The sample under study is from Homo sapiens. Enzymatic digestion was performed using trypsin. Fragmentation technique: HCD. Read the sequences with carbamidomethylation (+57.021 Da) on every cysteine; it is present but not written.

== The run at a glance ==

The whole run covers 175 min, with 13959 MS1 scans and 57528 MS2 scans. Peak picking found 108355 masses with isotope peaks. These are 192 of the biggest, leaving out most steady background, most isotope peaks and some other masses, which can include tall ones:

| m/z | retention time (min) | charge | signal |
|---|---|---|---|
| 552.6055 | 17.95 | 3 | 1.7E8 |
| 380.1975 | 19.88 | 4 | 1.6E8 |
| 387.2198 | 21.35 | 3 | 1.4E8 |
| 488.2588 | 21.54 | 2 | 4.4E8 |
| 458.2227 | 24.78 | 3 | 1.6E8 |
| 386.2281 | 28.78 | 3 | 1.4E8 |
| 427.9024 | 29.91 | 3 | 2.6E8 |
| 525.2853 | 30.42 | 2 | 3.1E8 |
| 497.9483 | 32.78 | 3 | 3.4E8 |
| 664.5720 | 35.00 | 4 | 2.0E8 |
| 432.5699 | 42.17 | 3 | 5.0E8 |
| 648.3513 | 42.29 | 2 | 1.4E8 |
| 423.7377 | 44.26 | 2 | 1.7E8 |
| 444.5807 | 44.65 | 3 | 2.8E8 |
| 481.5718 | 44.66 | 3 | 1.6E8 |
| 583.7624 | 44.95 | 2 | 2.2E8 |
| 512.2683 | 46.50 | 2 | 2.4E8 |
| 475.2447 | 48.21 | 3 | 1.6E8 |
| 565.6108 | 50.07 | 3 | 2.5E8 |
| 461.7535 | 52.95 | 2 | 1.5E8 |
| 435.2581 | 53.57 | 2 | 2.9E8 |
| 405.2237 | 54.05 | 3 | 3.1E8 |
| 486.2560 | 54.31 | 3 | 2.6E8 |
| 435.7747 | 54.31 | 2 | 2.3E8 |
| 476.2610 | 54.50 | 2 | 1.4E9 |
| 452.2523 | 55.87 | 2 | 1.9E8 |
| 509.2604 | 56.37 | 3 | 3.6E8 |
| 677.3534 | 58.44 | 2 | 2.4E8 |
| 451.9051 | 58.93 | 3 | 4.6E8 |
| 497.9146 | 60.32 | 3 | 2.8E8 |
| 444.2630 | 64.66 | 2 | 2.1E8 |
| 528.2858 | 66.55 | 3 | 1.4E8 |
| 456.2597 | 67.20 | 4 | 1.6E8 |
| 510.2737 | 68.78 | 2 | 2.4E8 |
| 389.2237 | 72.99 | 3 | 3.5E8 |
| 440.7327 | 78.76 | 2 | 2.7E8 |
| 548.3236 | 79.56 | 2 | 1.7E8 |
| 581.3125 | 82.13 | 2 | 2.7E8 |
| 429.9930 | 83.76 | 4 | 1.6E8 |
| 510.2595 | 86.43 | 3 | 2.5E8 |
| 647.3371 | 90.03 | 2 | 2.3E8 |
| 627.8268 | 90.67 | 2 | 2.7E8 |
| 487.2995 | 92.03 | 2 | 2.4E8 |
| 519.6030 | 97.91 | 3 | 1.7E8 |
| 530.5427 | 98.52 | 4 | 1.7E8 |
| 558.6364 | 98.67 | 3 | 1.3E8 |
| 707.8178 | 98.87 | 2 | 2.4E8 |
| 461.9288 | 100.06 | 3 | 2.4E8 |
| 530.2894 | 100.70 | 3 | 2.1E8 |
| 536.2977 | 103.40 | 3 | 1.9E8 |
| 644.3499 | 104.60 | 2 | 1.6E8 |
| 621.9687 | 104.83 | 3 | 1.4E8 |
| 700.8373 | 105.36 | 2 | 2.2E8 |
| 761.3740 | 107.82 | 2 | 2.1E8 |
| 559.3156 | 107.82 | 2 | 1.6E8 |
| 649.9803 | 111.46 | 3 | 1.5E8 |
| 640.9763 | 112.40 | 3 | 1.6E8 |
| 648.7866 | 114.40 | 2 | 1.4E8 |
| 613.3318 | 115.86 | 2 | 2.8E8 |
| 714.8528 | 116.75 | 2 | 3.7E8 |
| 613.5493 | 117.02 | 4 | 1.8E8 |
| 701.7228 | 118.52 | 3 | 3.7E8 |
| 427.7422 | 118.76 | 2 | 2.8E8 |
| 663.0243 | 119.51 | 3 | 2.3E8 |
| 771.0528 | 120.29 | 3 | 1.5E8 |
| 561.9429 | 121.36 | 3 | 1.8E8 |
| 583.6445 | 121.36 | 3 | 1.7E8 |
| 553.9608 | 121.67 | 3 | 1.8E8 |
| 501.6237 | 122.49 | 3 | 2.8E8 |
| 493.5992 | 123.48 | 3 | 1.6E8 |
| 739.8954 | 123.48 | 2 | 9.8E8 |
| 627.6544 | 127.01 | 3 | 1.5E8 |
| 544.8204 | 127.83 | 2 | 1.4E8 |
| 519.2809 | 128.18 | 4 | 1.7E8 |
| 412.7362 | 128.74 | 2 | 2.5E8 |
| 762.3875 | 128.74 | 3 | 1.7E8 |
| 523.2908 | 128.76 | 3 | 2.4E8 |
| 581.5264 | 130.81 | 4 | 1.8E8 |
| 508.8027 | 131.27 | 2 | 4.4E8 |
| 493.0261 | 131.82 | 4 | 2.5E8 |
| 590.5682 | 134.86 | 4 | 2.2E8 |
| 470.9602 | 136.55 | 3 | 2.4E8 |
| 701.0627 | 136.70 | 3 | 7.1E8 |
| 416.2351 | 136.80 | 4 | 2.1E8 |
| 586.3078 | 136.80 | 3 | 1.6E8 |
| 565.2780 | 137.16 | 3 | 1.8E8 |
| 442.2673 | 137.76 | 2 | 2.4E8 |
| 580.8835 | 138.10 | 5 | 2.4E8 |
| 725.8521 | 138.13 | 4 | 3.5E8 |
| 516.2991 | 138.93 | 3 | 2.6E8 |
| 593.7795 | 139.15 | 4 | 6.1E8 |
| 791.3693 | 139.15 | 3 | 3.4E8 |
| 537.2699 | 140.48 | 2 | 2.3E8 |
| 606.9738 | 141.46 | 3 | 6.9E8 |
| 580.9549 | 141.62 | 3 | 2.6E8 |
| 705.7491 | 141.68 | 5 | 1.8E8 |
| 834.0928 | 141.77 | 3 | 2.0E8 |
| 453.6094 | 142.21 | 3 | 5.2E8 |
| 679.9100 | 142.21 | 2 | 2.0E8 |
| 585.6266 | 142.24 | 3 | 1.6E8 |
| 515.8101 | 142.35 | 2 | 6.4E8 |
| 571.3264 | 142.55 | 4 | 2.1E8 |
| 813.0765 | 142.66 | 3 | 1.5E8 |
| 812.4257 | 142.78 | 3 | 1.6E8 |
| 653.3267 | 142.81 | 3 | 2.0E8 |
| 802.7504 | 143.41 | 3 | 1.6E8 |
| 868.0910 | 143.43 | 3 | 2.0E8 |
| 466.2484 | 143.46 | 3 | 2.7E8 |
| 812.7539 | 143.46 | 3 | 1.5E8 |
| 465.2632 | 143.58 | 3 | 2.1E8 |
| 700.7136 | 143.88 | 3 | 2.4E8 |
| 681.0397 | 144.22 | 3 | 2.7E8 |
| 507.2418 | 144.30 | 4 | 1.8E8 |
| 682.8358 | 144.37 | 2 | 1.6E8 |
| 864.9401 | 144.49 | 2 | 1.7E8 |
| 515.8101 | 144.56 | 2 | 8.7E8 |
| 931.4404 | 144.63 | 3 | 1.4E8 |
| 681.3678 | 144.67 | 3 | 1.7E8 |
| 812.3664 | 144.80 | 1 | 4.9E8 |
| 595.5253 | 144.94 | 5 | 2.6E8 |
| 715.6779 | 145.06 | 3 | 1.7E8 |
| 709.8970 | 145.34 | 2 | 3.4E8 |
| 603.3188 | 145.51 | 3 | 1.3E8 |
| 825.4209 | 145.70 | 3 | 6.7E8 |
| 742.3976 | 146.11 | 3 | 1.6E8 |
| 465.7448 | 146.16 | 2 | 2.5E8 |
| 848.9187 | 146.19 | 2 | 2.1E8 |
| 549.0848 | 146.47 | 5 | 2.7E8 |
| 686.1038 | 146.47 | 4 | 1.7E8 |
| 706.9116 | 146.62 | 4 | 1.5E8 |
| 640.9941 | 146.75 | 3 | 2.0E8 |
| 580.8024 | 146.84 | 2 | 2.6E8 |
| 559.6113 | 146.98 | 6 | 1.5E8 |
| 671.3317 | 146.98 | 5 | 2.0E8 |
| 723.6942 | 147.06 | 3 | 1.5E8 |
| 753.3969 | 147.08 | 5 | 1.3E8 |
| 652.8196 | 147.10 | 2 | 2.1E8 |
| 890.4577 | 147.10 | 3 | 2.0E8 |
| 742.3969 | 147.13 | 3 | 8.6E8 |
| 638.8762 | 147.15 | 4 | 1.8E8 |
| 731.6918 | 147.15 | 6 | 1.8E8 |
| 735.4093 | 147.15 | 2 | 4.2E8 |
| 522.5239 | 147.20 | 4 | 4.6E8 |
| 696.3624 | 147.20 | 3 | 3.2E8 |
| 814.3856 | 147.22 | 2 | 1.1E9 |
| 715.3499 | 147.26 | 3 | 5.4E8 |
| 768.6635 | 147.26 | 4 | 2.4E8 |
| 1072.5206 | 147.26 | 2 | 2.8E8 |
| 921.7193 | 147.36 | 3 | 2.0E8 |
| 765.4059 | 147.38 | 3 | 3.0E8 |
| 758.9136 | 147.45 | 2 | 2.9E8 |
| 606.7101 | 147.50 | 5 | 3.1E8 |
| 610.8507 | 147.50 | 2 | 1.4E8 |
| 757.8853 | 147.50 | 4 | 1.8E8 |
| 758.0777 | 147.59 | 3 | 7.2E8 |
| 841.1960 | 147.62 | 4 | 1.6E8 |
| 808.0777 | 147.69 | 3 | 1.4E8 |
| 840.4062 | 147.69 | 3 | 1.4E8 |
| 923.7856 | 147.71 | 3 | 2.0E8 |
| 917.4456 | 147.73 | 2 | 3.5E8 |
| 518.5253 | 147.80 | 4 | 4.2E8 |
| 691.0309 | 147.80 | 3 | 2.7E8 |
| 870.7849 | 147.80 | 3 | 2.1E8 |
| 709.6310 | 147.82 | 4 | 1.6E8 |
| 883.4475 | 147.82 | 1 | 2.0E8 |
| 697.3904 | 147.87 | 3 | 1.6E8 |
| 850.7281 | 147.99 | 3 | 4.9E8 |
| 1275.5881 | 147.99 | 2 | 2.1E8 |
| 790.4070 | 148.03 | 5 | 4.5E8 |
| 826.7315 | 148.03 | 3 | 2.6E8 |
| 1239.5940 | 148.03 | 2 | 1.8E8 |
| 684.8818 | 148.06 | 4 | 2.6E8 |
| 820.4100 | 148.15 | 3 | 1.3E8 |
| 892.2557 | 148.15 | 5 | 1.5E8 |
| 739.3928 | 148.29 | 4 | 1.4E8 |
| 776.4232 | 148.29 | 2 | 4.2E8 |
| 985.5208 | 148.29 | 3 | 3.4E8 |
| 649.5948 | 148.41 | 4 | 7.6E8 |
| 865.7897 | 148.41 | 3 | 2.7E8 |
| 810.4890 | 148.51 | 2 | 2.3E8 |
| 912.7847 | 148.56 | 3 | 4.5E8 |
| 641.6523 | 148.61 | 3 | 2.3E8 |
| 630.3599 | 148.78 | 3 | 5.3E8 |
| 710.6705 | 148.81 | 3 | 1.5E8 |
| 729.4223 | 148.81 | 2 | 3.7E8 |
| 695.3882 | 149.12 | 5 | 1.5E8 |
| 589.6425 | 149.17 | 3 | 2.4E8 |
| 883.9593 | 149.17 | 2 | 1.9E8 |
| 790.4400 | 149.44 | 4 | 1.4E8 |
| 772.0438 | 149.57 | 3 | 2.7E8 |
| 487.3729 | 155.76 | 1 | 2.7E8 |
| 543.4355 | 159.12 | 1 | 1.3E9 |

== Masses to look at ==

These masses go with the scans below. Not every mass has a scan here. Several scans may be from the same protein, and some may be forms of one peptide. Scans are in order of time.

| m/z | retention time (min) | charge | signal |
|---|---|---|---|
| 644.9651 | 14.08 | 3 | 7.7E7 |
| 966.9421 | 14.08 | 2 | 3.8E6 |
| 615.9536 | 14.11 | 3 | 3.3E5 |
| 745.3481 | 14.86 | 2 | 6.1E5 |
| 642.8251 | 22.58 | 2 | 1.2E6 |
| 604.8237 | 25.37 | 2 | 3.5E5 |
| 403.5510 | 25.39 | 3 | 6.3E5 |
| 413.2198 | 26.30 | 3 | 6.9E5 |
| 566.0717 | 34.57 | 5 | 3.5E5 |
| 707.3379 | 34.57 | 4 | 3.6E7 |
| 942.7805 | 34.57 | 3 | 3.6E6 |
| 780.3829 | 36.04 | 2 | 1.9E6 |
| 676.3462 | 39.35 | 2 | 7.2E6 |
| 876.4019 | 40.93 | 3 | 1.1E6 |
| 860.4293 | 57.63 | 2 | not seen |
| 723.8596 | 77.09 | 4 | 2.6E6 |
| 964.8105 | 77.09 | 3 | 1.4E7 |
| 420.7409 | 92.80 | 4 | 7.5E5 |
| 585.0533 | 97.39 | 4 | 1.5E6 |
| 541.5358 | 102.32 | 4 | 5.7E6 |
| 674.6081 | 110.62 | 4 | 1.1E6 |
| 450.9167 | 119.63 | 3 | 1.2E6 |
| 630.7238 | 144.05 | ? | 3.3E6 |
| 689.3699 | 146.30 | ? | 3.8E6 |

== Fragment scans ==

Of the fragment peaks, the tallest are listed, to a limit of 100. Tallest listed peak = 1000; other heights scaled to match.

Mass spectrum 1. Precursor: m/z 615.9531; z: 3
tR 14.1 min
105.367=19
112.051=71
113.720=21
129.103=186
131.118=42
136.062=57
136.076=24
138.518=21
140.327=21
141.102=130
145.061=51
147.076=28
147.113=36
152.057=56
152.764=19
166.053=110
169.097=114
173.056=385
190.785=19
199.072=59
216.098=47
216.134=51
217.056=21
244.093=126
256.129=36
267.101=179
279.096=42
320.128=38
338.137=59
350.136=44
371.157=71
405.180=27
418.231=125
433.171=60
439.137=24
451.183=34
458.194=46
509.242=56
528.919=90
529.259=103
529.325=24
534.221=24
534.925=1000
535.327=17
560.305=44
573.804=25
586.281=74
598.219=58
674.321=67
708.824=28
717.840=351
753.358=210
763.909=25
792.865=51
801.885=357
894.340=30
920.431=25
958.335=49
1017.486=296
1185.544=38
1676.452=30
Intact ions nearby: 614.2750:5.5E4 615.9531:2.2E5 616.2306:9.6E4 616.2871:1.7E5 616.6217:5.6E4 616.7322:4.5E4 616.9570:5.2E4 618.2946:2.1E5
Identified fragments:
147.11,y1
418.23,y4
560.31,y6
920.43,y10
1017.49,y11
509.24,y11++
674.32,y14++
717.84,y15++
753.36,y16++
801.89,y17++
534.93,y17+++
173.06,b2
244.09,b3
129.10,y1-H2O
216.13,y2-H2O
145.06,a2
216.10,a3
141.10,int AP-CO
169.10,int AP
256.13,int PAS
371.16,int PASD
586.28,int PASDSK
Proposed peptide: DGAPASDSKPGSSEAAPSSK (confidence 0.99)
Source protein: Brain acid soluble protein 1 (BASP1, P80723)

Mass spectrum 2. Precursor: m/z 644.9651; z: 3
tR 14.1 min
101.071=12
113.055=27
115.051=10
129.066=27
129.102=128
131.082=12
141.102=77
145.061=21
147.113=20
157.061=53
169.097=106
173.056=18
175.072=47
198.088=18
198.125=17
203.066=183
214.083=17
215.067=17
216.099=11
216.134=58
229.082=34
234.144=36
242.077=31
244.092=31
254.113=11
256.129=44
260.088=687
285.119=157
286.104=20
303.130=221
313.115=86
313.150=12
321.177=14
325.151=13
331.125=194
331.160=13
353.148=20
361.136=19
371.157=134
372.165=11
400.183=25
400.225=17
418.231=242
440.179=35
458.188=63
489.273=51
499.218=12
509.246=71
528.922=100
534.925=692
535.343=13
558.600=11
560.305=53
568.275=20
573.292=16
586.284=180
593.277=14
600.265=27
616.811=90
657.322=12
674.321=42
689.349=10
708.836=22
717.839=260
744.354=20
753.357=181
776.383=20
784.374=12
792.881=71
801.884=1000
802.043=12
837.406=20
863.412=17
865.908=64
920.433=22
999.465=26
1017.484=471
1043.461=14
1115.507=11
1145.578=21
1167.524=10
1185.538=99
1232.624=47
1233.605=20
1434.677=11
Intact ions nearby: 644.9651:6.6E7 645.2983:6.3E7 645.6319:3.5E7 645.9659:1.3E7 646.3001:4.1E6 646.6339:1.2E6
Relative to scan 1, this peptide measures about 87.04 Da heavier. Recurring here: that scan's y6, y10, y11, y11++, y14++, y15++, y16++ and y17++. Shifted by that mass: that scan's b2 to 260.09 (b3 here), b3 to 331.13 (b4 here).
Identified fragments:
147.11,y1
234.14,y2
321.18,y3
418.23,y4
489.27,y5
560.31,y6
689.35,y7
776.38,y8
863.41,y9
920.43,y10
1017.48,y11
509.25,y11++
1145.58,y12
573.29,y12++
1232.62,y13
616.81,y13++
674.32,y14++
1434.68,y15
717.84,y15++
753.36,y16++
801.88,y17++
837.41,y18++
865.91,y19++
203.07,b2
260.09,b3
331.13,b4
499.22,b6
129.10,y1-H2O
216.13,y2-H2O
999.47,y11-H2O
708.84,y15-H2O++
744.35,y16-H2O++
792.88,y17-H2O++
242.08,b3-H2O
313.12,b4-H2O
175.07,a2
303.13,a4
101.07,int GA-CO
129.07,int GA
141.10,int AP-CO
145.06,int GS
169.10,int AP
173.06,int DG
244.09,int DGA
256.13,int PAS
313.15,int DSK-H2O
331.16,int DSK
361.14,int ASDS
371.16,int PASD
458.19,int PASDS
586.28,int PASDSK
Proposed peptide: SDGAPASDSKPGSSEAAPSSK (confidence 0.99)
Source protein: Brain acid soluble protein 1 (BASP1, P80723)

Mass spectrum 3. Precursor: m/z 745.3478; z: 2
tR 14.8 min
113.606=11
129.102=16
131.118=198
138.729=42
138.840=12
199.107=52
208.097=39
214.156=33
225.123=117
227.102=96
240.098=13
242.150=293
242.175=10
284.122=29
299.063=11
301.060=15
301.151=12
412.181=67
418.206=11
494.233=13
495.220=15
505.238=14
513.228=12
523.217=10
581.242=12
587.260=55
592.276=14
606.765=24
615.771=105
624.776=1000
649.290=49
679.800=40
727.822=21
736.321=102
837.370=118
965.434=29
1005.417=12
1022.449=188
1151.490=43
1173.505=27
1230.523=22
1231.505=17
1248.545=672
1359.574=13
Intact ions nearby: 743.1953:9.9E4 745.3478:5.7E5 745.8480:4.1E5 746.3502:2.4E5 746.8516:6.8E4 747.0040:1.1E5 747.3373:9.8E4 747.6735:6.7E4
Identified fragments:
418.21,y4
505.24,y5
649.29,y7
736.32,y8
837.37,y9
965.43,y10
1022.45,y11
1151.49,y12
1248.55,y13
624.78,y13++
242.15,b2
1005.42,y11-NH3
1230.52,y13-H2O
615.77,y13-H2O++
1359.57,y14-NH3
679.80,y14-H2O++
225.12,b2-NH3
214.16,a2
199.11,int PE-CO
227.10,int PE
284.12,int PEG
412.18,int QPEG
513.23,int PEGQT
Proposed peptide: LQPEGQTSGSSRADG (confidence 0.99)
Source protein: Liprin-alpha-3 (PPFIA3, O75145)

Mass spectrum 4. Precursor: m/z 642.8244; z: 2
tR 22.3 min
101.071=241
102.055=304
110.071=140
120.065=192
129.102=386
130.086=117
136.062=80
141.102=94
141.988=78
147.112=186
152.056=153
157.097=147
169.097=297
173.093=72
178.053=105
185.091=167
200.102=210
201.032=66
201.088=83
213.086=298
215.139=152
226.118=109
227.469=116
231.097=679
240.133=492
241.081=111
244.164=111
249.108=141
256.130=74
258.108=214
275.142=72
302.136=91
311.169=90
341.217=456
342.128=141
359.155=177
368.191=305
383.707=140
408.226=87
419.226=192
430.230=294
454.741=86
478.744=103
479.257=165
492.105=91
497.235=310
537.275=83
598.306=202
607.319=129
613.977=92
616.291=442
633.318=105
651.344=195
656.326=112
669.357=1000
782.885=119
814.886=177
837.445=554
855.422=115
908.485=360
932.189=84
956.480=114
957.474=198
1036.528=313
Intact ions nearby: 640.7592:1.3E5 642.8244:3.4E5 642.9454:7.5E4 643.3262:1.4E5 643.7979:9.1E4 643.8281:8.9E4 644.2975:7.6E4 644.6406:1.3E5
Identified fragments:
120.07,y1
249.11,y2
616.29,y6
855.42,y9
430.23,b4
669.36,b7
383.71,b8++
837.45,b9
419.23,b9++
908.49,b10
454.74,b10++
1036.53,b11
102.06,y1-H2O
231.10,y2-H2O
359.16,y3-H2O
651.34,b7-H2O
141.10,int AP-CO
169.10,int AP
173.09,int EA-CO
200.10,int AQ
201.09,int EA
240.13,int APA
258.11,int QE
302.14,int TEA
311.17,int APAA
368.19,int PAAQ
408.23,int PAAPA
479.26,int PAAPAA
497.24,int PAAQE
101.07,imm. Q
Proposed peptide: KTEAPAAPAAQET (confidence 0.99)
Source protein: Brain acid soluble protein 1 (BASP1, P80723)

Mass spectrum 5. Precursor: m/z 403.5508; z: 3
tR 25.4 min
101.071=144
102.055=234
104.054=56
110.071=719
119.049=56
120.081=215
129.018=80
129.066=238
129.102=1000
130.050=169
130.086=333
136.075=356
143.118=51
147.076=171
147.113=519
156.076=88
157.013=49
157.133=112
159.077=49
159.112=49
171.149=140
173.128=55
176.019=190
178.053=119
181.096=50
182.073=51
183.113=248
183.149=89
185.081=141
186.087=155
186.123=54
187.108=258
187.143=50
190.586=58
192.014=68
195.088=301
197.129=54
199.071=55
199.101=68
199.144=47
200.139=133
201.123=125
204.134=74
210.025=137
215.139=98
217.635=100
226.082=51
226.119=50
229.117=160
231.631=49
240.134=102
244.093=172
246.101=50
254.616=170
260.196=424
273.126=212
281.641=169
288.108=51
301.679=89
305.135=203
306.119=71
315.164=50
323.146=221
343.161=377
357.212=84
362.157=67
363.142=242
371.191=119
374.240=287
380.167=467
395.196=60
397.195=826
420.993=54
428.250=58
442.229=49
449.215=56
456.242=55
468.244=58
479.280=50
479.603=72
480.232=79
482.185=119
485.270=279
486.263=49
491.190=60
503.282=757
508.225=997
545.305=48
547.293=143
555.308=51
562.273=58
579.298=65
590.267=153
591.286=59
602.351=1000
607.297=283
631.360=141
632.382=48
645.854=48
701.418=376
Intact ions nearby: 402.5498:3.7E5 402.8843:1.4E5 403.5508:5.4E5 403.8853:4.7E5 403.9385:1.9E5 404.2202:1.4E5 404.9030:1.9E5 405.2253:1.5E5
Identified fragments:
147.11,y1
260.20,y2
374.24,y3
503.28,y4
602.35,y5
301.68,y5++
701.42,y6
195.09,b2
323.15,b3
380.17,b4
190.59,b4++
508.23,b5
254.62,b5++
607.30,b6
129.10,y1-H2O
130.09,y1-NH3
357.21,y3-NH3
485.27,y4-H2O
305.14,b3-H2O
306.12,b3-NH3
362.16,b4-H2O
363.14,b4-NH3
182.07,b4-NH3++
246.10,b5-NH3++
590.27,b6-NH3
480.23,a5
579.30,a6
171.15,int VV-CO
186.09,int GQ
199.14,int VV
201.12,int VE-CO
226.08,int EN-H2O
229.12,int VE
244.09,int EN
343.16,int VEN
442.23,int VVEN
456.24,int QVVE
101.07,imm. Q
102.06,imm. E
110.07,imm. H
Proposed peptide: HGQGQVVENLK (confidence 0.99)
Source protein: Intersectin-2 (ITSN2, Q9NZM3)

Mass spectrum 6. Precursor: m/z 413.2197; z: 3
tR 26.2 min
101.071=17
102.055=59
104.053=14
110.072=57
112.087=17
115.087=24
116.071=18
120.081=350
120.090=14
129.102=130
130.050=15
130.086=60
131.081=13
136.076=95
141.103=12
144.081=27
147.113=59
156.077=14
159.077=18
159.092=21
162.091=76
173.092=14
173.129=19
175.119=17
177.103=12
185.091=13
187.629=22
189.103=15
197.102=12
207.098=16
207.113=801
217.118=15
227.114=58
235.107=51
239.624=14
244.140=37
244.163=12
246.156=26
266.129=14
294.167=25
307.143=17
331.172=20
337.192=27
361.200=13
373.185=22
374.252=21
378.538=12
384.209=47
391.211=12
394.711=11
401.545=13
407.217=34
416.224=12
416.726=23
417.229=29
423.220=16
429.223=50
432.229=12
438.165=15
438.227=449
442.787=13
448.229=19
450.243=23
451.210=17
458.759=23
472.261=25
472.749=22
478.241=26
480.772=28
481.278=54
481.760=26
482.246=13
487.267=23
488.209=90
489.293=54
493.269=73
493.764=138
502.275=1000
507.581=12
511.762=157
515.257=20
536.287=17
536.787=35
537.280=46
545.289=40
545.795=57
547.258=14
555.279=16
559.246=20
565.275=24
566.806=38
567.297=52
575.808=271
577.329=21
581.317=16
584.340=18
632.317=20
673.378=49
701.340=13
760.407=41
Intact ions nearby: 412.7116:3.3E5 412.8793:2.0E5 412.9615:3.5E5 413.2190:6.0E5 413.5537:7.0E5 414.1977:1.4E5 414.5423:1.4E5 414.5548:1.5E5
Identified fragments:
147.11,y1
489.29,y3
673.38,y5
337.19,y5++
760.41,y6
458.76,y7++
502.28,y8++
575.81,y9++
384.21,y9+++
235.11,b2
478.24,b4
239.62,b4++
565.28,b5
129.10,y1-H2O
130.09,y1-NH3
450.24,y7-NH3++
493.27,y8-H2O++
493.76,y8-NH3++
566.81,y9-H2O++
567.30,y9-NH3++
547.26,b5-H2O
207.11,a2
537.28,a5
407.22,precursor-H2O+++
185.09,int SP
244.14,int SR
331.17,int SRS
391.21,int FSR
112.09,imm. R-NH3
120.08,imm. F
159.09,imm. W
Proposed peptide: SFSRSPSWRK (confidence 0.99)
Source protein: Liprin-alpha-3 (PPFIA3, O75145)

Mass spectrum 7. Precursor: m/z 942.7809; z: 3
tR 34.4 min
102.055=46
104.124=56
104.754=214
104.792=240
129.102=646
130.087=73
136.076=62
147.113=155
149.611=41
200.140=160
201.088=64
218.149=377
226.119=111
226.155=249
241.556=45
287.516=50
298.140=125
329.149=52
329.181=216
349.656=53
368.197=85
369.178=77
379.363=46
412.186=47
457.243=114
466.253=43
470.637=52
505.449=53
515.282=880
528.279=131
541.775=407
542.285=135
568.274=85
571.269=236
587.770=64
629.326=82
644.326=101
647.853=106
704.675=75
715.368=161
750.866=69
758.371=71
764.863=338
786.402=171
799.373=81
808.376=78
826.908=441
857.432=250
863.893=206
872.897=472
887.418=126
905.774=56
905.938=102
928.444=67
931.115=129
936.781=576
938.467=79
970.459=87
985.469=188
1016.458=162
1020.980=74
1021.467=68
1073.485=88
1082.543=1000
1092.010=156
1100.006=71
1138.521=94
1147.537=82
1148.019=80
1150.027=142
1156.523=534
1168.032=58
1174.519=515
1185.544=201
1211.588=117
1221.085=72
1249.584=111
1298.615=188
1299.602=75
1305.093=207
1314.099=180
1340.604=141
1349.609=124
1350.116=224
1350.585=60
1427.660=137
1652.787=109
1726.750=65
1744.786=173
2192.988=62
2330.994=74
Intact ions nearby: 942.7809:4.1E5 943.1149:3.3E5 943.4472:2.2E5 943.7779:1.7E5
Identified fragments:
147.11,y1
218.15,y2
515.28,y5
644.33,y6
715.37,y7
786.40,y8
857.43,y9
1082.54,y11
541.78,y11++
1211.59,y12
1298.62,y13
1427.66,y14
1652.79,y16
826.91,y16++
905.94,y18++
970.46,y19++
1150.03,y22++
1185.54,y23++
1221.09,y24++
1249.58,y25++
1314.10,y26++
1349.61,y27++
200.14,b2
329.18,b3
457.24,b5
528.28,b6
629.33,b7
758.37,b8
887.42,b9
1016.46,b10
1073.49,b11
1174.52,b12
587.77,b12++
764.86,b15++
808.38,b16++
1744.79,b17
872.90,b17++
985.47,b19++
1020.98,b20++
1092.01,b22++
1156.52,b23++
1305.09,b26++
1340.60,b27++
129.10,y1-H2O
130.09,y1-NH3
368.20,b4-H2O
369.18,b4-NH3
799.37,b16-H2O++
1726.75,b17-H2O
863.89,b17-H2O++
1147.54,b23-H2O++
1148.02,b23-NH3++
936.78,precursor-H2O+++
201.09,int AE
226.12,int PQ
226.16,int PK
298.14,int AEP
568.27,int PQAAAE
571.27,int PKESE
102.06,imm. E
1350.12,y27++ M+1
Proposed peptide: KAEGAATEEEGTPKESEPQAAAEPAEAK (confidence 0.99)
Source protein: Brain acid soluble protein 1 (BASP1, P80723)

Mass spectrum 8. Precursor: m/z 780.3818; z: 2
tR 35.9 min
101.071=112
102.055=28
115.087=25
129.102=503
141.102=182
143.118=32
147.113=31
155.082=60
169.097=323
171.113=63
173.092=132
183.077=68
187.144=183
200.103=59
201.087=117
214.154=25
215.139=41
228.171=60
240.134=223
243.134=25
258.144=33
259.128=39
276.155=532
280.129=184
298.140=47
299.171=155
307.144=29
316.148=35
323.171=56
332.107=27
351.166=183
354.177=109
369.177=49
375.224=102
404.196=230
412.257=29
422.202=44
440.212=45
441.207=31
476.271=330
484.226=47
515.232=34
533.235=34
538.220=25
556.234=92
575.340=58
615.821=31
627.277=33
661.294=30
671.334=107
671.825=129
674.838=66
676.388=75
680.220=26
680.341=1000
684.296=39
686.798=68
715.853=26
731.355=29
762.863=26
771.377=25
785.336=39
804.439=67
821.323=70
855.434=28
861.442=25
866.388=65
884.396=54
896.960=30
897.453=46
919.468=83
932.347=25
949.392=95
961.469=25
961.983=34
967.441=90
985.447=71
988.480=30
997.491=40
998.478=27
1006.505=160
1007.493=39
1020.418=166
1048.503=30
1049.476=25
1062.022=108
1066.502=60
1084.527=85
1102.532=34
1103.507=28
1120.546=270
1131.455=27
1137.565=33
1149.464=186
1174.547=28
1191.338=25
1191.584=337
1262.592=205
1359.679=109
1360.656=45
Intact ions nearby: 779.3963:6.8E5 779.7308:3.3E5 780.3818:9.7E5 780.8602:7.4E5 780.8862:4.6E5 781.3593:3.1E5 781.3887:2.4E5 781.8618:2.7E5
Identified fragments:
276.16,y2
375.22,y3
476.27,y4
575.34,y5
676.39,y6
804.44,y7
919.47,y8
1006.51,y9
1120.55,y10
1191.58,y11
1359.68,y13
680.34,y13++
715.85,y14++
201.09,b2
298.14,b3
369.18,b4
440.21,b5
258.14,y2-H2O
259.13,y2-NH3
1102.53,y10-H2O
1174.55,y11-NH3
671.33,y13-H2O++
671.83,y13-NH3++
183.08,b2-H2O
280.13,b3-H2O
351.17,b4-H2O
422.20,b5-H2O
102.06,a1
173.09,a2
771.38,precursor-H2O++
141.10,int AP-CO
169.10,int AP
228.17,int VK
240.13,int APA
354.18,int PAAN
441.21,int PAANS
556.23,int PAANSD
101.07,imm. Q
Proposed peptide: EAPAANSDQTVTVKE (confidence 0.99)
Source protein: Brain acid soluble protein 1 (BASP1, P80723)

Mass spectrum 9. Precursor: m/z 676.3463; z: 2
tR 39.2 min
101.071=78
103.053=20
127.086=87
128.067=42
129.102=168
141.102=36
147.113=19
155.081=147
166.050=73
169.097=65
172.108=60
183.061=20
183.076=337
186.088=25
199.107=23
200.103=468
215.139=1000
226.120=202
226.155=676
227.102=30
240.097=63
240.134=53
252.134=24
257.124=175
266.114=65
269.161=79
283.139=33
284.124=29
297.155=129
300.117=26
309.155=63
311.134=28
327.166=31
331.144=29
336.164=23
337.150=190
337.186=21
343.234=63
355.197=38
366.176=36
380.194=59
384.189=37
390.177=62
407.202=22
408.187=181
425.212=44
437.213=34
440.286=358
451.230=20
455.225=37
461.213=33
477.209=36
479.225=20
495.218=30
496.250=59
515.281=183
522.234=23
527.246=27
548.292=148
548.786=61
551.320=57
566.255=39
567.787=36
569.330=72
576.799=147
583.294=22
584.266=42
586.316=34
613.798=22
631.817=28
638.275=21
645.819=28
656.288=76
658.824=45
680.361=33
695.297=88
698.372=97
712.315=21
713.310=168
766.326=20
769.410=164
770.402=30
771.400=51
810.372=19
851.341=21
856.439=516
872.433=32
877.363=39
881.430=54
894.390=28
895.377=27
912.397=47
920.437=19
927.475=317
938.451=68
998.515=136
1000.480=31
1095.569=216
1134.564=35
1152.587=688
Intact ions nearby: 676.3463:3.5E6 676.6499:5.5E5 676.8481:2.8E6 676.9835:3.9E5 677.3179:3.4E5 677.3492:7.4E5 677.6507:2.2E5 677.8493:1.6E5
Identified fragments:
215.14,y2
343.23,y3
440.29,y4
569.33,y5
698.37,y6
769.41,y7
856.44,y8
927.48,y9
998.52,y10
1095.57,y11
548.29,y11++
1152.59,y12
576.80,y12++
200.10,b2
257.12,b3
425.21,b5
496.25,b6
912.40,b10
551.32,y5-H2O
680.36,y6-H2O
1134.56,y12-H2O
567.79,y12-H2O++
631.82,y13-H2O++
183.08,b2-NH3
240.10,b3-NH3
336.16,b4-H2O
337.15,b4-NH3
407.20,b5-H2O
408.19,b5-NH3
479.23,b6-NH3
566.26,b7-NH3
766.33,b9-NH3
894.39,b10-H2O
895.38,b10-NH3
172.11,a2
127.09,int GP-CO
141.10,int PA-CO
155.08,int GP
169.10,int PA
186.09,int QG
199.11,int EP-CO
226.12,int GPA
226.16,int PK
227.10,int EP
240.13,int PAA
283.14,int QGP
297.16,int GPAA
327.17,int PAAS
337.19,int EPK-H2O
355.20,int EPK
527.25,int PAASAE
101.07,imm. Q
Proposed peptide: AQGPAASAEEPKPV (confidence 0.99)
Source protein: Brain acid soluble protein 1 (BASP1, P80723)

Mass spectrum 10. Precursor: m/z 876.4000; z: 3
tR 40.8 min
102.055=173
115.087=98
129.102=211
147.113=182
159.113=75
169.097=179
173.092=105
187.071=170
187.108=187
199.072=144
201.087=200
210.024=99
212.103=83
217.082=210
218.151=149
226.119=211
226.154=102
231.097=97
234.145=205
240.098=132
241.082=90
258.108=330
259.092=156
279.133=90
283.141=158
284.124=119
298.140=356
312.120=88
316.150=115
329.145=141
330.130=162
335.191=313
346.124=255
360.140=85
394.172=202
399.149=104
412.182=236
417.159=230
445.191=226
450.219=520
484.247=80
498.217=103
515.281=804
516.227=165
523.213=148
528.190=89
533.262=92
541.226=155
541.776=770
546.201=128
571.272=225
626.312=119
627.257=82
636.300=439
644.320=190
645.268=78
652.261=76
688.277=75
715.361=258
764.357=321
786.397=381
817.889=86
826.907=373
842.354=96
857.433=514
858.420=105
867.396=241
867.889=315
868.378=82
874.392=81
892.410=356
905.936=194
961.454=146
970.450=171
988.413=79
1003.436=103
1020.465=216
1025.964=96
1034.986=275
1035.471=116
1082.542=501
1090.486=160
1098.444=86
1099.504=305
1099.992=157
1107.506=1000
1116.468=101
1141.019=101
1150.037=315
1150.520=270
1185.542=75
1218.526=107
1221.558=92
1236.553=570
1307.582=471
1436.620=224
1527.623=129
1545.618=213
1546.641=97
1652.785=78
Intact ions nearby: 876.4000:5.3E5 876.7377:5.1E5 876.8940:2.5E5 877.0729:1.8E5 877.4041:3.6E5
Compared with scan 7, this peptide measures about 199.14 Da lighter. Recurring here: scan 7's y8, y9, y11, y11++, y16++, y18++, y22++ and y23++. Moved by the same mass: scan 7's b6 to 329.15 (b4 here), b9 to 688.28 (b7 here).
Identified fragments:
147.11,y1
218.15,y2
515.28,y5
644.32,y6
715.36,y7
786.40,y8
857.43,y9
1082.54,y11
541.78,y11++
826.91,y16++
905.94,y18++
1034.99,y20++
1099.50,y21++
1150.04,y22++
1185.54,y23++
187.07,b2
258.11,b3
329.15,b4
688.28,b7
1141.02,b23++
129.10,y1-H2O
626.31,y6-H2O
484.25,y10-H2O++
533.26,y11-NH3++
961.45,y19-H2O++
240.10,b3-H2O
412.18,b5-H2O
541.23,b6-H2O
1527.62,b15-H2O
102.06,a1
298.14,int AEP
346.12,int ESE
360.14,int TEE
417.16,int EEGT
571.27,int PKESE
Proposed peptide: EGAATEEEGTPKESEPQAAAEPAEAK (confidence 0.99)
Source protein: Brain acid soluble protein 1 (BASP1, P80723)

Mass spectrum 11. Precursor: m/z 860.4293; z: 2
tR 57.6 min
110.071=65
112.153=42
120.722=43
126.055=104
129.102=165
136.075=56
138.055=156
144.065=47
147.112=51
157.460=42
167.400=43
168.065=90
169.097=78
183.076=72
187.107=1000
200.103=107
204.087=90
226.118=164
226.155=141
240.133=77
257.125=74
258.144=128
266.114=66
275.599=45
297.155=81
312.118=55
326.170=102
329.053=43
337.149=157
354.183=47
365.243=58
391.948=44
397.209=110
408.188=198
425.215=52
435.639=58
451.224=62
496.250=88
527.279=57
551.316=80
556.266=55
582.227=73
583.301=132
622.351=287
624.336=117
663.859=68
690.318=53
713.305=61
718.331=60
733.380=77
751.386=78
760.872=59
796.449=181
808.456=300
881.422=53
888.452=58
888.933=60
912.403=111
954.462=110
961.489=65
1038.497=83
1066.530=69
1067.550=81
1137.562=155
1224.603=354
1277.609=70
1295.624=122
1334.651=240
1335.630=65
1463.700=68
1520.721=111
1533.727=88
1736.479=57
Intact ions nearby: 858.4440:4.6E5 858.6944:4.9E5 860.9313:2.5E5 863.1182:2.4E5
Compared with scan 9, the neutral mass is about 368.17 Da heavier. Shared peaks include scan 9's b2, b3, b5, b6 and b10. Moved by the same mass: scan 9's y2 to 583.30 (y6 here), y4 to 808.46 (y8 here), y6 to 1066.53 (y10 here), y8 to 1224.60 (y12 here), y9 to 1295.62 (y13 here).
Identified fragments:
187.11,y2
258.14,y3
583.30,y6
808.46,y8
1066.53,y10
1224.60,y12
1295.62,y13
760.87,y16++
200.10,b2
257.13,b3
354.18,b4
425.22,b5
496.25,b6
912.40,b10
1137.56,b12
1533.73,b16
169.10,y2-H2O
240.13,y3-H2O
183.08,b2-NH3
337.15,b4-NH3
408.19,b5-NH3
226.12,int GPA
226.16,int PK
297.16,int GPAA
326.17,int PVE
397.21,int PVEA
551.32,int PKPVE
622.35,int PKPVEA
Proposed peptide: AQGPAASAEEPKPVEAPA (confidence 0.99)
Source protein: Brain acid soluble protein 1 (BASP1, P80723)

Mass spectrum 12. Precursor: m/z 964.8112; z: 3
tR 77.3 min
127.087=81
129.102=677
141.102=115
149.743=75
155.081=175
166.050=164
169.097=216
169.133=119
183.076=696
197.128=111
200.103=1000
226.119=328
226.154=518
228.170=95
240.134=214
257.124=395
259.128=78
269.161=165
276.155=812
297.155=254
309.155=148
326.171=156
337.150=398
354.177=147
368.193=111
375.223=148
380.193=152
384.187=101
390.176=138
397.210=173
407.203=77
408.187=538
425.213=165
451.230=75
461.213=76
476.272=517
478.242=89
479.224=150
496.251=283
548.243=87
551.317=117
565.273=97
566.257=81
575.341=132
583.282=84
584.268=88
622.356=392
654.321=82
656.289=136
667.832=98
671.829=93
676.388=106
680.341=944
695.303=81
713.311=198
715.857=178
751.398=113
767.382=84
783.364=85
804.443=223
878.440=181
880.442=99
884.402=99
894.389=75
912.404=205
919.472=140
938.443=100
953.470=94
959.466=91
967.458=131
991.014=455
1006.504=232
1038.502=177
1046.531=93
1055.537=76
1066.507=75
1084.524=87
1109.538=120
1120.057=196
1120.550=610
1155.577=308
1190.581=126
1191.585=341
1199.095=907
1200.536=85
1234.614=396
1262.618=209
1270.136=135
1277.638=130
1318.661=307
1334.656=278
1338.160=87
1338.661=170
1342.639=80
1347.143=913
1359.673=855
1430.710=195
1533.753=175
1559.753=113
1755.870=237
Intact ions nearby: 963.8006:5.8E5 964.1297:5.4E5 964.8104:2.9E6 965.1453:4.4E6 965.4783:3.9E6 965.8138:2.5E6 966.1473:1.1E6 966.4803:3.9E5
Against scan 11, this peptide measures about 1172.57 Da heavier. The peaks in common include scan 11's b2, b3, b4, b5, b6, b10 and b16. Shifted by that mass: scan 11's y2 to 1359.67 (y13 here), y3 to 1430.71 (y14 here), y6 to 1755.87 (y17 here).
Identified fragments:
276.16,y2
375.22,y3
476.27,y4
575.34,y5
676.39,y6
804.44,y7
919.47,y8
1006.50,y9
1120.55,y10
1191.59,y11
1262.62,y12
1359.67,y13
680.34,y13++
1430.71,y14
715.86,y14++
1559.75,y15
1755.87,y17
878.44,y17++
991.01,y19++
1055.54,y20++
1120.06,y21++
1155.58,y22++
1199.10,y23++
1270.14,y25++
1318.66,y26++
200.10,b2
257.12,b3
354.18,b4
425.21,b5
496.25,b6
583.28,b7
654.32,b8
783.36,b9
912.40,b10
1234.61,b13
1533.75,b16
767.38,b16++
259.13,y2-NH3
451.23,y8-H2O++
1342.64,y13-NH3
671.83,y13-NH3++
1046.53,y20-H2O++
1190.58,y23-NH3++
1338.16,y27-H2O++
1338.66,y27-NH3++
183.08,b2-NH3
337.15,b4-NH3
407.20,b5-H2O
408.19,b5-NH3
478.24,b6-H2O
479.22,b6-NH3
565.27,b7-H2O
566.26,b7-NH3
894.39,b10-H2O
127.09,int GP-CO
141.10,int PA-CO
155.08,int GP
169.10,int PA
169.13,int PV-CO
197.13,int PV
226.12,int GPA
226.15,int PK
228.17,int VK
240.13,int PAA
297.16,int GPAA
326.17,int PVE
397.21,int PVEA
551.32,int PKPVE
622.36,int PKPVEA
Proposed peptide: AQGPAASAEEPKPVEAPAANSDQTVTVKE (confidence 0.99)
Source protein: Brain acid soluble protein 1 (BASP1, P80723)

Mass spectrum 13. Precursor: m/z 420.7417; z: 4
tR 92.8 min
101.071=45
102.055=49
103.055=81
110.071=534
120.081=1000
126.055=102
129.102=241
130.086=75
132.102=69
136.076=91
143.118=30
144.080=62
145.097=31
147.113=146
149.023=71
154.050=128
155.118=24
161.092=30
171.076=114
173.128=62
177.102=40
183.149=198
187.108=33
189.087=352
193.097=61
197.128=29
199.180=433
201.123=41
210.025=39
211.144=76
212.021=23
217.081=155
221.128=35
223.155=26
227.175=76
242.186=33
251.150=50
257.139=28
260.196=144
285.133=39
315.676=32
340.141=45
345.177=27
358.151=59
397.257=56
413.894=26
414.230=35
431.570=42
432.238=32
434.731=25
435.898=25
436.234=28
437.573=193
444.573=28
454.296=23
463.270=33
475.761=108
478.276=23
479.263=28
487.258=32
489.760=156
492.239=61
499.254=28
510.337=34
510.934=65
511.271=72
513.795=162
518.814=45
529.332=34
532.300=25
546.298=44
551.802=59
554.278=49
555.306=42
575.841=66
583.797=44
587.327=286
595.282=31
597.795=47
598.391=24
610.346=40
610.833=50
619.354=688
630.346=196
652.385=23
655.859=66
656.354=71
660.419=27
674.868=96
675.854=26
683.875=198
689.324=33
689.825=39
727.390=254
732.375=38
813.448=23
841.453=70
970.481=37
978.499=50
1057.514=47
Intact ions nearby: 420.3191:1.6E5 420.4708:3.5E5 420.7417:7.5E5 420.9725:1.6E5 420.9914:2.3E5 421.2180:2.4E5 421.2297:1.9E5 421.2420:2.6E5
Identified fragments:
147.11,y1
260.20,y2
397.26,y3
510.34,y4
454.30,y7++
518.81,y8++
575.84,y9++
619.35,y10++
683.88,y11++
727.39,y12++
227.18,b2
129.10,y1-H2O
130.09,y1-NH3
242.19,y2-H2O
610.35,y10-H2O++
674.87,y11-H2O++
199.18,a2
101.07,imm. Q
102.06,imm. E
110.07,imm. H
Proposed peptide: LLSESNERLQLHLK (confidence 0.99)
Source protein: Liprin-alpha-3 (PPFIA3, O75145) (or a close relative)

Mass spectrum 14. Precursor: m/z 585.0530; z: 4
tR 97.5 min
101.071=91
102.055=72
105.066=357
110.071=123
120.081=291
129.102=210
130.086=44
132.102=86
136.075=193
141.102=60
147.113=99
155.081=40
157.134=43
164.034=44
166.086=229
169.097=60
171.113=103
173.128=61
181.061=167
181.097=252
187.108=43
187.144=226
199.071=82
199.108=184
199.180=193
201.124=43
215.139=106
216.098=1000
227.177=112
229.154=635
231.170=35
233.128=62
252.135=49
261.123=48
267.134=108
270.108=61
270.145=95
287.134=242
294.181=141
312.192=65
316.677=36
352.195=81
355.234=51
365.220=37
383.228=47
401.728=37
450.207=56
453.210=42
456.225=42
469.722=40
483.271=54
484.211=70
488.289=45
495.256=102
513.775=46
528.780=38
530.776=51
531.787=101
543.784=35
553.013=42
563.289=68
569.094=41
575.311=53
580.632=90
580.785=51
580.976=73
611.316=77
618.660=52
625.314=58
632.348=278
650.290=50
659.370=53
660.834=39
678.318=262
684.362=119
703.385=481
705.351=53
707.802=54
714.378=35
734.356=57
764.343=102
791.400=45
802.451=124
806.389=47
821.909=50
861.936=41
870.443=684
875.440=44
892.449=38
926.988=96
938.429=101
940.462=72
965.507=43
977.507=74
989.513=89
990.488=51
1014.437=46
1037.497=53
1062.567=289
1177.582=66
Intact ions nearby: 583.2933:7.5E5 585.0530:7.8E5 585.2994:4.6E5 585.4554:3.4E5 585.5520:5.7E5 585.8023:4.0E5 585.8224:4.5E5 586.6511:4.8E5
Identified fragments:
147.11,y1
488.29,y5
632.35,y7
316.68,y7++
703.39,y8
352.20,y8++
802.45,y9
401.73,y9++
965.51,y10
1062.57,y11
531.79,y11++
1177.58,y12
714.38,y14++
821.91,y17++
870.44,y18++
580.63,y18+++
926.99,y19++
977.51,y20++
684.36,y21+++
216.10,b2
287.13,b3
129.10,y1-H2O
130.09,y1-NH3
187.11,y2-NH3
580.79,y12-NH3++
861.94,y18-NH3++
199.07,b2-NH3
270.11,b3-NH3
892.45,b10-H2O
141.10,int AP-CO
169.10,int AP
171.11,int VA
181.10,int PT-H2O
187.14,int TL-CO
199.11,int PT
215.14,int TL
233.13,int PY-CO
252.14,int APT-H2O
261.12,int PY
270.15,int APT
294.18,int PTL-H2O
312.19,int PTL
383.23,int APTL
450.21,int PSGAH
563.29,int PSGAHL
101.07,imm. Q
110.07,imm. H
136.08,imm. Y
Proposed peptide: SQAPTLPSGAHLDPYVAGSGRAGK (confidence 0.99)
Source protein: Liprin-alpha-3 (PPFIA3, O75145)

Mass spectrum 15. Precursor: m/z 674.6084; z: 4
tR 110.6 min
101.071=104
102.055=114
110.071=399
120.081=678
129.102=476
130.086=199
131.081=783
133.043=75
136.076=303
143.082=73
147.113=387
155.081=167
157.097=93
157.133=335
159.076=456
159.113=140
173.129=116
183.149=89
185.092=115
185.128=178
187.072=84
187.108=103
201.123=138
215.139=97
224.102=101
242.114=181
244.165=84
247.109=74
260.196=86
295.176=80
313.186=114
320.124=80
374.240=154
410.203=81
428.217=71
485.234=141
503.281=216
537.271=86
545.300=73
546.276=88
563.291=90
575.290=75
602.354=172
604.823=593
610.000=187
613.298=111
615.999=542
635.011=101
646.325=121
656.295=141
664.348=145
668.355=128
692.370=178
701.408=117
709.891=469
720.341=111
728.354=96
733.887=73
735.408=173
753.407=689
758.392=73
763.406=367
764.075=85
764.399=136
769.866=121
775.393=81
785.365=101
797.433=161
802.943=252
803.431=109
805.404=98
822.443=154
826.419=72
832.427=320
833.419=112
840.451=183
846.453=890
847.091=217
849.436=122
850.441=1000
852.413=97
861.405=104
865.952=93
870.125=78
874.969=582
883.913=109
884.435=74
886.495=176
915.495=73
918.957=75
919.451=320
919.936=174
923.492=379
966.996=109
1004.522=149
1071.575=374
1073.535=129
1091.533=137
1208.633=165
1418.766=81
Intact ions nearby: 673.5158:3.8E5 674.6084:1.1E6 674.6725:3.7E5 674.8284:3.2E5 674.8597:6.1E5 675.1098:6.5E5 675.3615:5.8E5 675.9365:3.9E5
Compared with scan 5, the neutral mass is about 1486.77 Da heavier. Shared peaks include scan 5's y1, y2, y3, y4, y5 and y6.
Identified fragments:
147.11,y1
260.20,y2
374.24,y3
503.28,y4
602.35,y5
701.41,y6
886.50,y8
1071.58,y10
1208.63,y11
604.82,y11++
1418.77,y13
709.89,y13++
753.41,y14++
802.94,y15++
846.45,y16++
874.97,y17++
923.49,y18++
616.00,y18+++
967.00,y19++
797.43,y23+++
870.13,y25+++
159.08,b2
563.29,b5
664.35,b6
763.41,b7
850.44,b8
1004.52,b10
1091.53,b11
546.28,b11++
129.10,y1-H2O
130.09,y1-NH3
865.95,y17-H2O++
646.33,b6-H2O
832.43,b8-H2O
833.42,b8-NH3
1073.54,b11-H2O
537.27,b11-H2O++
131.08,a2
735.41,a7
822.44,a8
155.08,int PG
157.10,int SP-CO
159.11,int VS-CO
173.13,int TV-CO
185.09,int SP
187.11,int VS
201.12,int TV
224.10,int SPG-H2O
242.11,int SPG
428.22,int PGSVS
101.07,imm. Q
102.06,imm. E
110.07,imm. H
120.08,imm. F
Proposed peptide: SAFTRTVSPGSVSPIHGQGQVVENLK (confidence 0.99)
Source protein: Intersectin-2 (ITSN2, Q9NZM3)

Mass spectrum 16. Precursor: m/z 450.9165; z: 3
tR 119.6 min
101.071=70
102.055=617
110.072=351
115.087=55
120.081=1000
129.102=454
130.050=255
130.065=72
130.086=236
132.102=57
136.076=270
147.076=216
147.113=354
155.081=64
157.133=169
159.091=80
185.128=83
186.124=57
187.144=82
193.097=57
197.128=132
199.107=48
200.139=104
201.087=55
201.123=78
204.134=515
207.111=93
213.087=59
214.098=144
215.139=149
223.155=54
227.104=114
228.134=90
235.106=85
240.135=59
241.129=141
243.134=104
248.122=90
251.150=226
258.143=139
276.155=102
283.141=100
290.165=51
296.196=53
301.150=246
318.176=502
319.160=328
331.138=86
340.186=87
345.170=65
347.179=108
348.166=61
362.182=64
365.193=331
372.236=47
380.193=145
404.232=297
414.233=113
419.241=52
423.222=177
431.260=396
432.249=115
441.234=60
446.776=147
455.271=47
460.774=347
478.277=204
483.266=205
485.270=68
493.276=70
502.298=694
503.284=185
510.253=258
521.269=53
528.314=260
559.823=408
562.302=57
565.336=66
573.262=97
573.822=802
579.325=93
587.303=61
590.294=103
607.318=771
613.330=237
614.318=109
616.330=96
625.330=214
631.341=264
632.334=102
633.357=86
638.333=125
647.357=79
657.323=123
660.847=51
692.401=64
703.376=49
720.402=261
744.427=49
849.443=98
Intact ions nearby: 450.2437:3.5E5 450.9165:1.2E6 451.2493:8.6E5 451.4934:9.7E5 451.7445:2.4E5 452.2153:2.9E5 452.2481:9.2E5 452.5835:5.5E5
Identified fragments:
147.11,y1
204.13,y2
318.18,y3
431.26,y4
502.30,y5
631.34,y6
744.43,y7
562.30,y10++
228.13,b2
365.19,b3
478.28,b4
607.32,b5
720.40,b6
849.44,b7
129.10,y1-H2O
130.09,y1-NH3
186.12,y2-H2O
301.15,y3-NH3
414.23,y4-NH3
485.27,y5-NH3
613.33,y6-H2O
614.32,y6-NH3
347.18,b3-H2O
348.17,b3-NH3
590.29,b5-NH3
703.38,b6-NH3
200.14,a2
579.33,a5
362.18,int HLE-H2O
380.19,int HLE
493.28,int LHLE
102.06,imm. E
110.07,imm. H
Proposed peptide: NLHLELEALNGK (confidence 0.99)
Source protein: Intersectin-2 (ITSN2, Q9NZM3)

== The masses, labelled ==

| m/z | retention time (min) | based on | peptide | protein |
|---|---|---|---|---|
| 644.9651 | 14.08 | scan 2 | SDGAPASDSKPGSSEAAPSSK | BASP1 |
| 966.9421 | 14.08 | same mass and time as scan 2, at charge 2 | SDGAPASDSKPGSSEAAPSSK | BASP1 |
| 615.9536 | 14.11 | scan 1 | DGAPASDSKPGSSEAAPSSK | BASP1 |
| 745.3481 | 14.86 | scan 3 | LQPEGQTSGSSRADG | PPFIA3 |
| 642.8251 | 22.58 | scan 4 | KTEAPAAPAAQET | BASP1 |
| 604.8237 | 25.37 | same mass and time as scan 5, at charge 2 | HGQGQVVENLK | ITSN2 |
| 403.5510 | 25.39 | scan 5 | HGQGQVVENLK | ITSN2 |
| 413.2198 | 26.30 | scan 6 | SFSRSPSWRK | PPFIA3 |
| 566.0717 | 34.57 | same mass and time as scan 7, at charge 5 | KAEGAATEEEGTPKESEPQAAAEPAEAK | BASP1 |
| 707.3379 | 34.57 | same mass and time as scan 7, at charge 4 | KAEGAATEEEGTPKESEPQAAAEPAEAK | BASP1 |
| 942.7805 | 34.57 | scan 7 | KAEGAATEEEGTPKESEPQAAAEPAEAK | BASP1 |
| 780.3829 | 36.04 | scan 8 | EAPAANSDQTVTVKE | BASP1 |
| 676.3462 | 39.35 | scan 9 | AQGPAASAEEPKPV | BASP1 |
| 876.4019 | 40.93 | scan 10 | EGAATEEEGTPKESEPQAAAEPAEAK | BASP1 |
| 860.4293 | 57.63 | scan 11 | AQGPAASAEEPKPVEAPA | BASP1 |
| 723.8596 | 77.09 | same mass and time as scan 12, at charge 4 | AQGPAASAEEPKPVEAPAANSDQTVTVKE | BASP1 |
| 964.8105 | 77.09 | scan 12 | AQGPAASAEEPKPVEAPAANSDQTVTVKE | BASP1 |
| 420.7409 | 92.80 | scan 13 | LLSESNERLQLHLK | PPFIA3 (or a close relative) |
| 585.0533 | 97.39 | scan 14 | SQAPTLPSGAHLDPYVAGSGRAGK | PPFIA3 |
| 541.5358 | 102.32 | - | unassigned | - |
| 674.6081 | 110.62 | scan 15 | SAFTRTVSPGSVSPIHGQGQVVENLK | ITSN2 |
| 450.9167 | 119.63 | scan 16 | NLHLELEALNGK | ITSN2 |
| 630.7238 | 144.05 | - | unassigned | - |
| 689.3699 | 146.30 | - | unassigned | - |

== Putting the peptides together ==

- Scans 1, 2, 4, 7, 8, 9, 10, 11 and 12: 9 peptides of Brain acid soluble protein 1 (BASP1, P80723). These scans cover residues 25-52, 150-162, 164-184 and 199-227 of its 227 residues.
- Scans 3, 6, 13 and 14: 4 peptides of Liprin-alpha-3 (PPFIA3, O75145). These scans cover residues 437-450, 519-542, 1123-1132 and 1172-1186 of its 1194 residues. 1 of the peptides could also come from a close relative.
- Scans 5, 15 and 16: 3 peptides of Intersectin-2 (ITSN2, Q9NZM3). These scans cover residues 490-501 and 877-902 of its 1697 residues.